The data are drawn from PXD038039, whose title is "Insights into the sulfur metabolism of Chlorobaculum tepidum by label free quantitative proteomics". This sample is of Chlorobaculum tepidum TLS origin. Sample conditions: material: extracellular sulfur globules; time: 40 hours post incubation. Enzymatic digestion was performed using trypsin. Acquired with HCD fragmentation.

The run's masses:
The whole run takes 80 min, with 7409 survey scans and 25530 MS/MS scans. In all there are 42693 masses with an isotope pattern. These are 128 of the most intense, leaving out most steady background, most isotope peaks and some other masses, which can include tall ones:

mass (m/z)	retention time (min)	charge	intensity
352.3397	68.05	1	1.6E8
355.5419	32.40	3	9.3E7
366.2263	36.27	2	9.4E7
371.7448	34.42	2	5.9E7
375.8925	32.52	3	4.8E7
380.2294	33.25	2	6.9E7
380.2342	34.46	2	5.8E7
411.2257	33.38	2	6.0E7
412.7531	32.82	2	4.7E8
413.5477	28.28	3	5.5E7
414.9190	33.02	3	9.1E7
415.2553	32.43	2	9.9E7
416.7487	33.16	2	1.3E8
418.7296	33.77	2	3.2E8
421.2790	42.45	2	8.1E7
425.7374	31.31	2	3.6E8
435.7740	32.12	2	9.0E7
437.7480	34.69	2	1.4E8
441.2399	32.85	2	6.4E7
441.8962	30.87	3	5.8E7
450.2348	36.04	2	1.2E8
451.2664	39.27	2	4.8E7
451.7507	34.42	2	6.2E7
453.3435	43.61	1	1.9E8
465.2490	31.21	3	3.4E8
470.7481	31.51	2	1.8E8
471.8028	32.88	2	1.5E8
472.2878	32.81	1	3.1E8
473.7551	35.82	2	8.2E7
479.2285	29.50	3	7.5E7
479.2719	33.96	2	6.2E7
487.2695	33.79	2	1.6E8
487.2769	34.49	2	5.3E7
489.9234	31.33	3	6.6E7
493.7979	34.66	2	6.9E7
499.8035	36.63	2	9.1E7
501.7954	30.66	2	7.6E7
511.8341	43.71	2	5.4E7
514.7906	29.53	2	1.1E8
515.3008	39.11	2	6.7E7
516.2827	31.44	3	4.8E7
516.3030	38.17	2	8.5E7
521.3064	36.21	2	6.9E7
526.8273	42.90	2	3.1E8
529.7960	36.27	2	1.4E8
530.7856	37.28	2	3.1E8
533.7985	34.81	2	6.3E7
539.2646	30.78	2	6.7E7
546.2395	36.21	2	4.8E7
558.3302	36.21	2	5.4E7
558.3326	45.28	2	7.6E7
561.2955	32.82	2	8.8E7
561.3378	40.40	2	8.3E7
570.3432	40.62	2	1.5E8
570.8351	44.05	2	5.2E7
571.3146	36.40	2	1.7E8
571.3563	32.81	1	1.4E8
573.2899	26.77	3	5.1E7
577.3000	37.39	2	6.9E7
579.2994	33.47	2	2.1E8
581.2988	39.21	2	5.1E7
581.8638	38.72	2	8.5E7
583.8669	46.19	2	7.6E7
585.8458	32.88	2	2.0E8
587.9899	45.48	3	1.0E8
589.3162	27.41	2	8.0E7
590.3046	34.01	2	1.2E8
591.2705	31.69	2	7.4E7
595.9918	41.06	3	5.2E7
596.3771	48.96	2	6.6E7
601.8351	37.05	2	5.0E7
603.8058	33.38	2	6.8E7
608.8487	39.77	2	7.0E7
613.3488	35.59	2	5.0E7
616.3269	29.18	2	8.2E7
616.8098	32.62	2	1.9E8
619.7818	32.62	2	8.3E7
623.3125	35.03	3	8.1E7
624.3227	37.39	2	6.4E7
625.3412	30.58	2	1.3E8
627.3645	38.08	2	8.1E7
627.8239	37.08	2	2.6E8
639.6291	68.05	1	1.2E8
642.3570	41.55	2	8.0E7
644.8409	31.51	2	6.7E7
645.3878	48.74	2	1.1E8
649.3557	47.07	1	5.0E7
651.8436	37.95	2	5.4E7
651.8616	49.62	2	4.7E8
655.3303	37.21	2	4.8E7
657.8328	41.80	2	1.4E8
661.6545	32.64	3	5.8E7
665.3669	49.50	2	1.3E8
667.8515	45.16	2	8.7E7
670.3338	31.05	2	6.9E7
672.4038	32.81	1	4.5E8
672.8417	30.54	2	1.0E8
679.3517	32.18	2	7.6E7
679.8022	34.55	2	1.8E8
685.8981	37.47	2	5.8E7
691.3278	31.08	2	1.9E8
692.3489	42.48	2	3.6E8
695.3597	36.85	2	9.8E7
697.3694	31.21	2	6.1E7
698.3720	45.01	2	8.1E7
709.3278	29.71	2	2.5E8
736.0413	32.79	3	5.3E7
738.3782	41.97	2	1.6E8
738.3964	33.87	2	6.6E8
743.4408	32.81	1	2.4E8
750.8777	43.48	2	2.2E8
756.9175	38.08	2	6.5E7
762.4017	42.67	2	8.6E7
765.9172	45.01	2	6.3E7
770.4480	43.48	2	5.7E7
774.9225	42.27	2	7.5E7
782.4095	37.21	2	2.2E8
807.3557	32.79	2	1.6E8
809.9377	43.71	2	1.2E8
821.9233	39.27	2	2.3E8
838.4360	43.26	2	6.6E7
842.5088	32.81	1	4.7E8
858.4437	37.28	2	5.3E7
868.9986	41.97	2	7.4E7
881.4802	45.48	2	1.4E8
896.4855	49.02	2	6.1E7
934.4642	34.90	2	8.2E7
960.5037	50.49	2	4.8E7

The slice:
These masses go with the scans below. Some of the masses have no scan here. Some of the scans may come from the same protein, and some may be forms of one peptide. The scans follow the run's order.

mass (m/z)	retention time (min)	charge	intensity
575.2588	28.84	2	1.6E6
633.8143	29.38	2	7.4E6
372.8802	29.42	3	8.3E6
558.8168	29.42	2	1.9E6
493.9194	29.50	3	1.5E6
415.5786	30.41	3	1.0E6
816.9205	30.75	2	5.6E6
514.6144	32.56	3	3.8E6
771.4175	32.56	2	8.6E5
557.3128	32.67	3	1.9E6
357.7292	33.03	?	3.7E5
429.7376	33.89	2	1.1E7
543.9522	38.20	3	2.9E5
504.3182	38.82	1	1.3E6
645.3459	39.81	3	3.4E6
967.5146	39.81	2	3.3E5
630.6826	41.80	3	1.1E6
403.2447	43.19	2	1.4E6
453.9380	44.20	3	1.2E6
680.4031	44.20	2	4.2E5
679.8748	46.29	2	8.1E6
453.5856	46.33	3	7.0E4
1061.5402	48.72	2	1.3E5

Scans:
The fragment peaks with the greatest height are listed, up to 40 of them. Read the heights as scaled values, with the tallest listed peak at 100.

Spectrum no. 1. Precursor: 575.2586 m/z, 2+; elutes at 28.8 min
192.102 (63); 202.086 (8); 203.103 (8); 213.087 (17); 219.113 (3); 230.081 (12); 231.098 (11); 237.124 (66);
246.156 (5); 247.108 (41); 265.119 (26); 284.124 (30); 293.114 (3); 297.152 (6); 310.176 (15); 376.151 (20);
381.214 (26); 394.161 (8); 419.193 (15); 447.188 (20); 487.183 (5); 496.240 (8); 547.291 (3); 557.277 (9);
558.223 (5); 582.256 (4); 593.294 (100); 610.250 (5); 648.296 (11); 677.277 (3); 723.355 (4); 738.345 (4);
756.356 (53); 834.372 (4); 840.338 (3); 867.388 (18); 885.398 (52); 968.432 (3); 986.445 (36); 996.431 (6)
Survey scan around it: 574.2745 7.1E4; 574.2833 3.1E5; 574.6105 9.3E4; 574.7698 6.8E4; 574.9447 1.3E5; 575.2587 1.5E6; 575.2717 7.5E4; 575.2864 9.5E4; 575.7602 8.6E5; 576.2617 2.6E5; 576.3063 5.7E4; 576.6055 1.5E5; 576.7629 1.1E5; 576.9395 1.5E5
Matches:
1. YTEYPDAYK (99%)
Peak annotations: 310.176: y(2); 381.214: y(3); 496.240: y(4); 593.294: y(5); 297.152: y(5)^2+; 756.356: y(6); 885.398: y(7); 986.445: y(8); 265.119: b(2); 394.161: b(3); 840.338: b(7); 738.345: y(6)-H2O; 867.388: y(7)-H2O; 968.432: y(8)-H2O; 247.108: b(2)-H2O; 376.151: b(3)-H2O; 237.124: a(2); 203.103: int. TE-CO; 213.087: int. PD; 231.098: int. TE; 284.124: int. PDA; 293.114: int. EY; 447.188: int. YPDA

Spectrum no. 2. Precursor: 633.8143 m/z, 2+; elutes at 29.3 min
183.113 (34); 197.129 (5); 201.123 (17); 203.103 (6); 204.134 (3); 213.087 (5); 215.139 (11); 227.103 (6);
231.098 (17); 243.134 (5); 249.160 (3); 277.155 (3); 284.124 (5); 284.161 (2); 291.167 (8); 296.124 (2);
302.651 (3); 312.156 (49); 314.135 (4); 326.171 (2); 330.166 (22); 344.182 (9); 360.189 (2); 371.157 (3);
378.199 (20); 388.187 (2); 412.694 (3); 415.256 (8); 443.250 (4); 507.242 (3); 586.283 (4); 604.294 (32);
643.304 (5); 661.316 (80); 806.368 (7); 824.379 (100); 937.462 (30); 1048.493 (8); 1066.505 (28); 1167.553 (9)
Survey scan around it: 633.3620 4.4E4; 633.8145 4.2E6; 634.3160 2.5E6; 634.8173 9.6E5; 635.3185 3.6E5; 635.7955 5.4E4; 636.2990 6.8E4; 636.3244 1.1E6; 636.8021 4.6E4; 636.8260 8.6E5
Matches:
1. VTEIYGPESSGK (99%)
Peak annotations: 204.134: y(2); 291.167: y(3); 378.199: y(4); 507.242: y(5); 604.294: y(6); 302.651: y(6)^2+; 661.316: y(7); 824.379: y(8); 412.694: y(8)^2+; 937.462: y(9); 1066.505: y(10); 1167.553: y(11); 201.123: b(2); 330.166: b(3); 443.250: b(4); 360.189: y(4)-H2O; 586.283: y(6)-H2O; 643.304: y(7)-H2O; 806.368: y(8)-H2O; 1048.493: y(10)-H2O; 183.113: b(2)-H2O; 312.156: b(3)-H2O; 415.256: a(4); 203.103: int. TE-CO; 213.087: int. TE-H2O; 215.139: int. EI-CO; 227.103: int. PE; 231.098: int. TE; 243.134: int. EI; 249.160: int. IY-CO; 277.155: int. IY; 284.124: int. GPE; 296.124: int. PES-H2O; 314.135: int. PES; 326.171: int. TEI-H2O; 344.182: int. TEI; 371.157: int. GPES

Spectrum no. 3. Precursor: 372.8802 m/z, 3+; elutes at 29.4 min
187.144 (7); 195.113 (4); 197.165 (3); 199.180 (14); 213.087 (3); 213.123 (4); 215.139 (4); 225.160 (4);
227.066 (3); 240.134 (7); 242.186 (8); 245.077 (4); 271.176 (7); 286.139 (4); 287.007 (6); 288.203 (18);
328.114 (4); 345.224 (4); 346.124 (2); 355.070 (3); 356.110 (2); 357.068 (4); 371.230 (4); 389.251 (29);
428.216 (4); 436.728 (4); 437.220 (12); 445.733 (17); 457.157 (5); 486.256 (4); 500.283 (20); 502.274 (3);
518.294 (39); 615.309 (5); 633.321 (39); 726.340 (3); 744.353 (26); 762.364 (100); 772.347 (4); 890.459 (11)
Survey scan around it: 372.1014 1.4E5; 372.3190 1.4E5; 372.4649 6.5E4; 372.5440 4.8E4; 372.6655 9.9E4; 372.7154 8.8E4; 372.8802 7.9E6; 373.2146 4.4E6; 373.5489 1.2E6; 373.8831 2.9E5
Matches:
1. LLKEDETLR (99%)
Peak annotations: 288.203: y(2); 389.251: y(3); 518.294: y(4); 633.321: y(5); 762.364: y(6); 890.459: y(7); 445.733: y(7)^2+; 502.274: y(8)^2+; 271.176: y(2)-NH3; 500.283: y(4)-H2O; 615.309: y(5)-H2O; 744.353: y(6)-H2O; 436.728: y(7)-H2O^2+; 437.220: y(7)-NH3^2+; 199.180: a(2); 187.144: int. TL-CO; 215.139: int. TL; 227.066: int. ED-H2O; 242.186: int. LK; 245.077: int. ED; 328.114: int. DET-H2O; 346.124: int. DET; 371.230: int. LKE; 486.256: int. LKED

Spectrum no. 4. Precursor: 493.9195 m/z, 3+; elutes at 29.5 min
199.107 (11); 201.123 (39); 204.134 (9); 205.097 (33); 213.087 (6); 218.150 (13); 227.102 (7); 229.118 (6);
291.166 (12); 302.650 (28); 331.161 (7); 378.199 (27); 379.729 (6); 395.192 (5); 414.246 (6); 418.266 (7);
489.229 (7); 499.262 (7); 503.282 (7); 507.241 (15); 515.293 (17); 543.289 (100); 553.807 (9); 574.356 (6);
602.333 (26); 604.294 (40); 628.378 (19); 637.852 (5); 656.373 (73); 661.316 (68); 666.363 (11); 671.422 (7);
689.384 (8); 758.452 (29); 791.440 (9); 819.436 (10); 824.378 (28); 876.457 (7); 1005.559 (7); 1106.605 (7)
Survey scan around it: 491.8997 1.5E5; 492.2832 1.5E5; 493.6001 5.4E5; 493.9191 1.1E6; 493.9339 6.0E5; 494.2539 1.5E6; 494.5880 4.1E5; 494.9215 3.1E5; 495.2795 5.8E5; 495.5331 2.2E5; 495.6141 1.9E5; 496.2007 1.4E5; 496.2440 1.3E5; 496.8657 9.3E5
Relative to scan 2, the neutral mass is about 213.12 Da heavier. The peaks in common include that scan's y(2), y(3), y(4), y(5), y(6), y(6)^2+, y(7) and y(8). Shifted by that mass: that scan's b(2) to 414.246 (b(4) here), b(3) to 543.289 (b(5) here), b(4) to 656.373 (b(6) here).
Matches:
1. GRVTEIYGPESSGK (99%)
Peak annotations: 204.134: y(2); 291.166: y(3); 378.199: y(4); 507.241: y(5); 604.294: y(6); 302.650: y(6)^2+; 661.316: y(7); 331.161: y(7)^2+; 824.378: y(8); 414.246: b(4); 543.289: b(5); 656.373: b(6); 819.436: b(7); 876.457: b(8); 489.229: y(5)-H2O; 515.293: a(5); 628.378: a(6); 791.440: a(7); 199.107: int. PE-CO; 201.123: int. VT; 227.102: int. PE
Probable second peptide in the scan: FGAPTSTKDGVTVAK (3+, m/z 493.60): 205.097: b(2); 218.150: y(2); 418.266: y(4); 574.356: y(6); 689.384: y(7); 1005.559: y(10); 1106.605: y(11)

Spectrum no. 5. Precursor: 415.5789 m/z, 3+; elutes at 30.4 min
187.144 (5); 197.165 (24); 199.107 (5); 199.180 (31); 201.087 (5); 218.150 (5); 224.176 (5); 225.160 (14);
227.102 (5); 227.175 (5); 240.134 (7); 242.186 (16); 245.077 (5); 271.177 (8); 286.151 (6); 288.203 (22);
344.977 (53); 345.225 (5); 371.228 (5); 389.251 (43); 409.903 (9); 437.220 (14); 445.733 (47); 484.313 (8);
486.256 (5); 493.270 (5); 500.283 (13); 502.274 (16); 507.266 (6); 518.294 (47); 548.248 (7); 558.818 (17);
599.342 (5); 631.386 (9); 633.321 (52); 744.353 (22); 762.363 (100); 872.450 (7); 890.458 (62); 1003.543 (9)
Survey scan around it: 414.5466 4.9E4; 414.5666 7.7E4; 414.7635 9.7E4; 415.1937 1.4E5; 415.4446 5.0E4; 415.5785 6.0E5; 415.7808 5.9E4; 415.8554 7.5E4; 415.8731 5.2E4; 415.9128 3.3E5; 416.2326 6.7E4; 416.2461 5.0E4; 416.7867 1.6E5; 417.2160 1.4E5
Against scan 3, this peptide measures about 128.10 Da heavier. The peaks in common include scan 3's y(2), y(3), y(4), y(5), y(6), y(7), y(7)^2+ and y(8)^2+.
Matches:
1. KLLKEDETLR (99%)
Peak annotations: 288.203: y(2); 389.251: y(3); 518.294: y(4); 633.321: y(5); 762.363: y(6); 890.458: y(7); 445.733: y(7)^2+; 1003.543: y(8); 502.274: y(8)^2+; 558.818: y(9)^2+; 242.186: b(2); 271.177: y(2)-NH3; 500.283: y(4)-H2O; 744.353: y(6)-H2O; 872.450: y(7)-H2O; 437.220: y(7)-NH3^2+; 493.270: y(8)-H2O^2+; 224.176: b(2)-H2O; 225.160: b(2)-NH3; 409.903: p-NH3^3+; 199.180: int. LL-CO; 227.175: int. LL; 245.077: int. ED; 371.228: int. LKE; 484.313: int. LLKE; 486.256: int. LKED

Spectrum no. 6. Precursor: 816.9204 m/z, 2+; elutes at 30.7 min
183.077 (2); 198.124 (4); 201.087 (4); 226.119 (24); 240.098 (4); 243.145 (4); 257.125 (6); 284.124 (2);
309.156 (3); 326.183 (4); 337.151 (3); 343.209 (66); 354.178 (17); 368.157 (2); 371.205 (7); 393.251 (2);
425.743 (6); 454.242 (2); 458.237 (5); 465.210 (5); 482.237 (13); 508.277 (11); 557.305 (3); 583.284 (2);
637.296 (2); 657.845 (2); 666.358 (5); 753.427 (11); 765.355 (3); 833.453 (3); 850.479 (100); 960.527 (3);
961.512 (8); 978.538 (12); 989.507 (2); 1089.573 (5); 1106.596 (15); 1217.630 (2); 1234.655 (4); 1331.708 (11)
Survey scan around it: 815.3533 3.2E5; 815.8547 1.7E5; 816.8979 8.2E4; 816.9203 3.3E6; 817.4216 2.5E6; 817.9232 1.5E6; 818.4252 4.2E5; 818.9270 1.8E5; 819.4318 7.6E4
Matches:
1. EATPQQQPPVVDPAR (99%)
Peak annotations: 343.209: y(3); 458.237: y(4); 557.305: y(5); 753.427: y(7); 850.479: y(8); 425.743: y(8)^2+; 978.538: y(9); 1106.596: y(10); 1234.655: y(11); 1331.708: y(12); 666.358: y(12)^2+; 201.087: b(2); 326.183: y(3)-NH3; 833.453: y(8)-NH3; 960.527: y(9)-H2O; 961.512: y(9)-NH3; 1089.573: y(10)-NH3; 1217.630: y(11)-NH3; 657.845: y(12)-NH3^2+; 183.077: b(2)-H2O; 284.124: b(3)-H2O; 637.296: b(6)-H2O; 765.355: b(7)-H2O; 198.124: int. PQ-CO; 226.119: int. PQ; 257.125: int. QQ; 354.178: int. PQQ; 393.251: int. PPVV; 482.237: int. PQQQ; 508.277: int. PPVVD

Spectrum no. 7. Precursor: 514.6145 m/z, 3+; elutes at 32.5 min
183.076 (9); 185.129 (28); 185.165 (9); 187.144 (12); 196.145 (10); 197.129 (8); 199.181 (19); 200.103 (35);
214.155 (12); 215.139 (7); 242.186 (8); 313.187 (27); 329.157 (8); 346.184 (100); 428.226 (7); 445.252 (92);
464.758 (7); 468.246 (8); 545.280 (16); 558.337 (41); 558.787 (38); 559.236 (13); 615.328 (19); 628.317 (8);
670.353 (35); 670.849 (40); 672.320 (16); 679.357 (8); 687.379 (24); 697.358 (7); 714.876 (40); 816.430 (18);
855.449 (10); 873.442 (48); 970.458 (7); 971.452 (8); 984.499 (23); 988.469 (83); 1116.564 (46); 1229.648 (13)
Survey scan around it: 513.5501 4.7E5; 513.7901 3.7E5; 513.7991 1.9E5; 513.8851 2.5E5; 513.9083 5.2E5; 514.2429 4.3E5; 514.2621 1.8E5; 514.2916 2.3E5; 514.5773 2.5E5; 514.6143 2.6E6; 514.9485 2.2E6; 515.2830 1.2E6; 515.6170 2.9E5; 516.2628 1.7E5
Matches:
1. IAQIKDGEELVGNR (99%)
Peak annotations: 346.184: y(3); 445.252: y(4); 558.337: y(5); 687.379: y(6); 873.442: y(8); 988.469: y(9); 1116.564: y(10); 558.787: y(10)^2+; 1229.648: y(11); 615.328: y(11)^2+; 679.357: y(12)^2+; 714.876: y(13)^2+; 185.129: b(2); 313.187: b(3); 984.499: b(9); 329.157: y(3)-NH3; 670.353: y(6)-NH3; 970.458: y(9)-H2O; 971.452: y(9)-NH3; 670.849: y(12)-NH3^2+; 200.103: int. AQ; 242.186: int. IK

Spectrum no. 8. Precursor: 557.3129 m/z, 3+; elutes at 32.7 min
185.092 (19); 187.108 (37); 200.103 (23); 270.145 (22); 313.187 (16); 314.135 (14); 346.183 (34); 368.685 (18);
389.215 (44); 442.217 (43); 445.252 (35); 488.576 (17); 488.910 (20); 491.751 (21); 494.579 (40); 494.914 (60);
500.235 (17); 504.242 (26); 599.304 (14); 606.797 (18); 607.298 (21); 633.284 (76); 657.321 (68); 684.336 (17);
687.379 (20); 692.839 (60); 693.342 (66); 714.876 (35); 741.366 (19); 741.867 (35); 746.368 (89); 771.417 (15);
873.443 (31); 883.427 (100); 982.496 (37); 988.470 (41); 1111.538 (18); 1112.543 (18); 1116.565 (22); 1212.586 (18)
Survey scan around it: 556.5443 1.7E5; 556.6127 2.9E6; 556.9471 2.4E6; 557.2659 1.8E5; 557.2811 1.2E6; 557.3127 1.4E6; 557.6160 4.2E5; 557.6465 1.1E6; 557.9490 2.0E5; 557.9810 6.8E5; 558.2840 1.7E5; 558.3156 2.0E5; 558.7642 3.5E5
Relative to scan 7, this peptide measures about 128.10 Da heavier. Shared peaks include that scan's y(3), y(4), y(6), y(8), y(9), y(10) and y(13)^2+.
Matches:
1. KIAQIKDGEELVGNR (99%)
Peak annotations: 346.183: y(3); 445.252: y(4); 687.379: y(6); 873.443: y(8); 988.470: y(9); 1116.565: y(10); 714.876: y(13)^2+; 771.417: y(14)^2+
Probable second peptide in the scan: VSPATTEVHIEDVDR (3+, m/z 556.61): 187.108: b(2); 389.215: y(3); 504.242: y(4); 633.284: y(5); 746.368: y(6); 883.427: y(7); 982.496: y(8); 1111.538: y(9); 1212.586: y(10)

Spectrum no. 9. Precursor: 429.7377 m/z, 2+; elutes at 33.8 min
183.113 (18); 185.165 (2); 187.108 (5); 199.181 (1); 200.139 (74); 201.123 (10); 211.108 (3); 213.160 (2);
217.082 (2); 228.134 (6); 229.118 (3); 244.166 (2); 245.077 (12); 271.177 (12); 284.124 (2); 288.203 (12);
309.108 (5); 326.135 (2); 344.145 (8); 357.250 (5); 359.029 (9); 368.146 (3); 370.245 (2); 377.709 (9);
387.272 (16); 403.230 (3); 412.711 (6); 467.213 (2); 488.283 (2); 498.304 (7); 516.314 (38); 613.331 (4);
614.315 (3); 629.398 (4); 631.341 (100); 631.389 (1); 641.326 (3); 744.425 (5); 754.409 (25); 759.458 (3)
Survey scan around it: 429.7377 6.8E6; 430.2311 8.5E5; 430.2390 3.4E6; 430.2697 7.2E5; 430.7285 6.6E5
Matches:
1. NIDEVLR (99%)
Peak annotations: 288.203: y(2); 387.272: y(3); 516.314: y(4); 631.341: y(5); 744.425: y(6); 228.134: b(2); 271.177: y(2)-NH3; 370.245: y(3)-NH3; 498.304: y(4)-H2O; 613.331: y(5)-H2O; 614.315: y(5)-NH3; 211.108: b(2)-NH3; 326.135: b(3)-NH3; 200.139: a(2); 185.165: int. VL-CO; 201.123: int. ID-CO; 213.160: int. VL; 217.082: int. DE-CO; 229.118: int. ID; 245.077: int. DE; 344.145: int. DEV

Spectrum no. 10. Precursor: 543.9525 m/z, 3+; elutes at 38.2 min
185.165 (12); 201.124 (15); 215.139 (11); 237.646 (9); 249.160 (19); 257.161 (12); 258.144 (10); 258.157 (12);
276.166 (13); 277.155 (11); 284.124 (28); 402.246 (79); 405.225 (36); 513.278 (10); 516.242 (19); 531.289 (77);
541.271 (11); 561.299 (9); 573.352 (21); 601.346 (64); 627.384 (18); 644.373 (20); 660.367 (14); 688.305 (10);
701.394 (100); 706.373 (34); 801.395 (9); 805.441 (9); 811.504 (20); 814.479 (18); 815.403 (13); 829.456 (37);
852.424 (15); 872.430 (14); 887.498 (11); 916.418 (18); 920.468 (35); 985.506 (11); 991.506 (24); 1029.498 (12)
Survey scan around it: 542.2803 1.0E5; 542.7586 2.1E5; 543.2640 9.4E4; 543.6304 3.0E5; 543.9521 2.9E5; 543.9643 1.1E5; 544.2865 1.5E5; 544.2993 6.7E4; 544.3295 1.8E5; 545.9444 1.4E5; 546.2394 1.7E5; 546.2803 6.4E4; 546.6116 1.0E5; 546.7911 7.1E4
Matches:
1. TRFPVIDLM(ox)EHQK (99%)
Peak annotations: 541.271: y(4); 688.305: y(5); 801.395: y(6); 916.418: y(7); 1029.498: y(8); 258.157: b(2); 405.225: b(3); 601.346: b(5); 829.456: b(7); 257.161: y(2)-H2O; 258.144: y(2)-NH3; 852.424: y(7)-CH4SO; 573.352: a(5)
Probable second peptide in the scan: IWKNDSALGLEGAVR (3+, m/z 543.63): 402.246: y(4); 531.289: y(5); 644.373: y(6); 701.394: y(7); 814.479: y(8); 815.403: b(7); 985.506: b(9)

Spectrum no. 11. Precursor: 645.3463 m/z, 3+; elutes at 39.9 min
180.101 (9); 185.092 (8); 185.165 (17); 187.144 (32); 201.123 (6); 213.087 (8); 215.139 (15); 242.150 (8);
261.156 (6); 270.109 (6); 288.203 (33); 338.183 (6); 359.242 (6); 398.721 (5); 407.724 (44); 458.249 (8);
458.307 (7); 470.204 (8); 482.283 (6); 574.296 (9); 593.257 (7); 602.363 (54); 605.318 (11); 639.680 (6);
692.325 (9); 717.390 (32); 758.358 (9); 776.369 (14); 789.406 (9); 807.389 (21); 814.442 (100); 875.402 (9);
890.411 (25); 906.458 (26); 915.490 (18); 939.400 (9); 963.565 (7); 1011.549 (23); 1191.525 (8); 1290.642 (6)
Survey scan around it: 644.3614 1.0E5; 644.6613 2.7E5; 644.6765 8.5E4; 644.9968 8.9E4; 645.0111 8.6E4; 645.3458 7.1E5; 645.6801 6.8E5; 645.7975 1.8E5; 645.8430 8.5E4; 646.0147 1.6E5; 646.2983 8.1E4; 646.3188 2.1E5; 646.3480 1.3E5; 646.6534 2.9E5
Matches:
1. TIAKDYDVLTPDGSVALR (99%)
Peak annotations: 288.203: y(2); 359.242: y(3); 458.307: y(4); 602.363: y(6); 717.390: y(7); 814.442: y(8); 407.724: y(8)^2+; 915.490: y(9); 458.249: y(9)^2+; 215.139: b(2); 807.389: b(7); 906.458: b(8); 398.721: y(8)-H2O^2+; 1011.549: y(10)-NH3; 187.144: a(2); 185.092: int. PD-CO; 213.087: int. PD; 270.109: int. PDG

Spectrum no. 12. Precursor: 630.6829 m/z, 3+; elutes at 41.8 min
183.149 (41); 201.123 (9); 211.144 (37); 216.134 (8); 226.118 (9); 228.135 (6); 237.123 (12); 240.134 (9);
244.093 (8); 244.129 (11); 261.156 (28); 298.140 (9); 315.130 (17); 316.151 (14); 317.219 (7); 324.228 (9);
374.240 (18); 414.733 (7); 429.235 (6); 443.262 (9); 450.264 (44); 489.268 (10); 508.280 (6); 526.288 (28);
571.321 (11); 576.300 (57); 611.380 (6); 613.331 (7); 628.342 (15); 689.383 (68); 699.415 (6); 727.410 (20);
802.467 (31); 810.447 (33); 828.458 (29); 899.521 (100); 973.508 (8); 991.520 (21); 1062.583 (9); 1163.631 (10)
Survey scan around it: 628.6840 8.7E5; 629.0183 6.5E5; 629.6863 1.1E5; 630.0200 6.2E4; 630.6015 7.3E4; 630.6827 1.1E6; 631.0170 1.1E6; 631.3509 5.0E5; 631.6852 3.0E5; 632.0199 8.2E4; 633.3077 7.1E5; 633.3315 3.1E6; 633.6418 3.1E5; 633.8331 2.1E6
Matches:
1. SKGGIQGVTYPLISDINK (99%)
Peak annotations: 261.156: y(2); 374.240: y(3); 489.268: y(4); 576.300: y(5); 689.383: y(6); 802.467: y(7); 899.521: y(8); 450.264: y(8)^2+; 1062.583: y(9); 1163.631: y(10); 216.134: b(2); 443.262: b(5); 571.321: b(6); 628.342: b(7); 727.410: b(8); 828.458: b(9); 414.733: b(9)^2+; 991.520: b(10); 244.129: y(2)-NH3; 810.447: b(9)-H2O; 973.508: b(10)-H2O; 699.415: a(8); 183.149: int. PL-CO; 201.123: int. VT; 211.144: int. PL; 228.135: int. IN; 298.140: int. ISD-H2O; 316.151: int. ISD; 324.228: int. PLI; 429.235: int. LISD; 526.288: int. PLISD

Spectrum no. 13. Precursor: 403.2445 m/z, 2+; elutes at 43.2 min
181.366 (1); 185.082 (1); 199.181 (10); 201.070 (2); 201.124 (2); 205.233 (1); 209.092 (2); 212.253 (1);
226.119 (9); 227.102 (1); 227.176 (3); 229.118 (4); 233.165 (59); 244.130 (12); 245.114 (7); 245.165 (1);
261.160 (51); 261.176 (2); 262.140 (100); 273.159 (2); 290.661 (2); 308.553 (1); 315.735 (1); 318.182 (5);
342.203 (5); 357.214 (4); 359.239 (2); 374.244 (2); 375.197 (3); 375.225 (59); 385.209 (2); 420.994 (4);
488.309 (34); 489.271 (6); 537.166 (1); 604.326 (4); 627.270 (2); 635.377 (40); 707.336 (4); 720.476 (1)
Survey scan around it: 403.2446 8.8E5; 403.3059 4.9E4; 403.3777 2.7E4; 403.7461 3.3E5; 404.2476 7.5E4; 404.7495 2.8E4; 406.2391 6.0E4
Matches:
1. GLFLIDK (99%)
Peak annotations: 262.140: y(2); 375.225: y(3); 488.309: y(4); 635.377: y(5); 318.182: b(3); 244.130: y(2)-H2O; 245.114: y(2)-NH3; 357.214: y(3)-H2O; 199.181: int. LI-CO; 201.124: int. ID-CO; 227.176: int. LI; 229.118: int. ID; 233.165: int. LF-CO; 261.160: int. LF; 342.203: int. LID; 374.244: int. LFL; 489.271: int. FLID

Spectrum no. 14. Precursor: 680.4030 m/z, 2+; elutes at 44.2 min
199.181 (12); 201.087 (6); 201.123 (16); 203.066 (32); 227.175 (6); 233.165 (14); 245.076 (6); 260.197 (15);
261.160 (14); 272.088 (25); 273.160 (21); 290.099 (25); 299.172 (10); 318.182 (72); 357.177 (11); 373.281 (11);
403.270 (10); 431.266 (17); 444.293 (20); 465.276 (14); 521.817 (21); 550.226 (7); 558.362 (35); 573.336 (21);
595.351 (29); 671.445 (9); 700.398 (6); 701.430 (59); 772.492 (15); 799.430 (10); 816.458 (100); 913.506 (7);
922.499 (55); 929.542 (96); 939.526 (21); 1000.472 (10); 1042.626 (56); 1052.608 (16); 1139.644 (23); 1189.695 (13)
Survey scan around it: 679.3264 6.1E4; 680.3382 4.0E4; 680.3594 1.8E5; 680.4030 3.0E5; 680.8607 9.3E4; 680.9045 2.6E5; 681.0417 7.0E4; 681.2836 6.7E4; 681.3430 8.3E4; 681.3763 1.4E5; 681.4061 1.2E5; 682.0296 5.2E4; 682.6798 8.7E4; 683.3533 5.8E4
Compared with scan 13, this peptide measures about 554.32 Da heavier. The peaks in common include that scan's b(3). Moved by the same mass: scan 13's y(2) to 816.458 (y(7) here), y(3) to 929.542 (y(8) here), y(4) to 1042.626 (y(9) here), y(5) to 1189.695 (y(10) here).
Matches:
1. GLFLIDKEGIVR (99%)
Peak annotations: 444.293: y(4); 573.336: y(5); 701.430: y(6); 816.458: y(7); 929.542: y(8); 465.276: y(8)^2+; 1042.626: y(9); 521.817: y(9)^2+; 1189.695: y(10); 595.351: y(10)^2+; 318.182: b(3); 431.266: b(4); 799.430: y(7)-NH3; 403.270: a(4); 199.181: int. LI-CO; 227.175: int. LI; 233.165: int. LF-CO; 261.160: int. LF

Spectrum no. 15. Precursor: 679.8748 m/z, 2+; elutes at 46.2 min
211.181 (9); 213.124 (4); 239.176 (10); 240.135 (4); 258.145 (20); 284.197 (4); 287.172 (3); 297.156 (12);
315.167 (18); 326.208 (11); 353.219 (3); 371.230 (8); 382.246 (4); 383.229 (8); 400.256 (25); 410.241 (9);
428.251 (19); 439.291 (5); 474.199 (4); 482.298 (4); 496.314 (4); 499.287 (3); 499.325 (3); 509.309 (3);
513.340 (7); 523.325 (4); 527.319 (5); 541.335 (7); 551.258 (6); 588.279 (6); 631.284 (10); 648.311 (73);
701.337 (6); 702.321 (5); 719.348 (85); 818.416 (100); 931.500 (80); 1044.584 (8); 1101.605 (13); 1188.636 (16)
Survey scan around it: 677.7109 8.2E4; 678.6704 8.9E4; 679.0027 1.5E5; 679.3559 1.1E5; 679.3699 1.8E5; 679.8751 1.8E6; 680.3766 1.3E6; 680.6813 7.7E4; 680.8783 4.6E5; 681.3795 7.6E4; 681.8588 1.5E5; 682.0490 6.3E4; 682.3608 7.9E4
Matches:
1. GISGLLVAPGFGDR (99%)
Peak annotations: 551.258: y(5); 648.311: y(6); 719.348: y(7); 818.416: y(8); 931.500: y(9); 1044.584: y(10); 1101.605: y(11); 1188.636: y(12); 258.145: b(3); 315.167: b(4); 428.251: b(5); 541.335: b(6); 631.284: y(6)-NH3; 701.337: y(7)-H2O; 702.321: y(7)-NH3; 240.135: b(3)-H2O; 297.156: b(4)-H2O; 410.241: b(5)-H2O; 523.325: b(6)-H2O; 287.172: a(4); 400.256: a(5); 513.340: a(6); 284.197: int. GLL; 371.230: int. ISGL; 474.199: int. PGFGD

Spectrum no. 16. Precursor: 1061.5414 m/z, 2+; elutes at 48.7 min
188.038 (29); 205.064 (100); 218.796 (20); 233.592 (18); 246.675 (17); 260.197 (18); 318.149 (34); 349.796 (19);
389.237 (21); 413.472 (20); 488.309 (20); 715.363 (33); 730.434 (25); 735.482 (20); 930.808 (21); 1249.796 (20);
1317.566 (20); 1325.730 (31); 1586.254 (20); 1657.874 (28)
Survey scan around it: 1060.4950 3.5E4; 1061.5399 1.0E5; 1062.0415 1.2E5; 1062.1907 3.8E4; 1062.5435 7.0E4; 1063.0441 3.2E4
Matches:
1. GM(ox)IFSGTSPNGDLVEIVELK (90%)
Peak annotations: 260.197: y(2); 389.237: y(3); 488.309: y(4); 730.434: y(6); 1325.730: y(12); 1657.874: y(16); 205.064: b(2); 318.149: b(3)

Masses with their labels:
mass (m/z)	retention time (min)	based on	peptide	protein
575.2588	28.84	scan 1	YTEYPDAYK	pyrG
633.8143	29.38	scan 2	VTEIYGPESSGK	recA
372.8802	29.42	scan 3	LLKEDETLR	recA
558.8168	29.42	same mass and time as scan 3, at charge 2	LLKEDETLR	recA
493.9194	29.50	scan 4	GRVTEIYGPESSGK	recA
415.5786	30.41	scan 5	KLLKEDETLR	recA
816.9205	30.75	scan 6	EATPQQQPPVVDPAR	recA
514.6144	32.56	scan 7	IAQIKDGEELVGNR	recA
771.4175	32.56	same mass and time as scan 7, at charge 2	IAQIKDGEELVGNR	recA
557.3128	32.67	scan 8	KIAQIKDGEELVGNR	recA
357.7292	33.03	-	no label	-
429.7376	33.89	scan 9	NIDEVLR	Thioredoxin peroxidase (Q8KCD0)
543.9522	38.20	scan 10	TRFPVIDLM(ox)EHQK	pyrG
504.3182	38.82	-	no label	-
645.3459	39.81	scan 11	TIAKDYDVLTPDGSVALR	Thioredoxin peroxidase (Q8KCD0)
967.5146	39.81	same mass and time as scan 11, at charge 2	TIAKDYDVLTPDGSVALR	Thioredoxin peroxidase (Q8KCD0)
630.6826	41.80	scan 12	SKGGIQGVTYPLISDINK	Thioredoxin peroxidase (Q8KCD0)
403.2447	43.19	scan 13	GLFLIDK	Thioredoxin peroxidase (Q8KCD0)
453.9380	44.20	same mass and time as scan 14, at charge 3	GLFLIDKEGIVR	Thioredoxin peroxidase (Q8KCD0)
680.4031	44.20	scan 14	GLFLIDKEGIVR	Thioredoxin peroxidase (Q8KCD0)
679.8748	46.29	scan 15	GISGLLVAPGFGDR	pyrG
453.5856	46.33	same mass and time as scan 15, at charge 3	GISGLLVAPGFGDR	pyrG
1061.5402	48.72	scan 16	GM(ox)IFSGTSPNGDLVEIVELK	pyrG

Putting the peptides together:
- Scans 1, 10, 15 and 16: 4 peptides of CTP synthase (pyrG, P59040). These scans cover residues 306-314, 354-367, 419-431 and 486-505 of its 565 residues.
- Scans 2, 3, 4, 5, 6, 7 and 8: 7 peptides of Protein RecA (recA, O52393). These scans cover residues 4-18, 72-85, 240-254 and 320-329 of its 346 residues.
- Scans 9, 11, 12, 13 and 14: 5 peptides of Thioredoxin peroxidase (CT1492, Q8KCD0). These scans cover residues 91-138 and 150-156 of its 195 residues.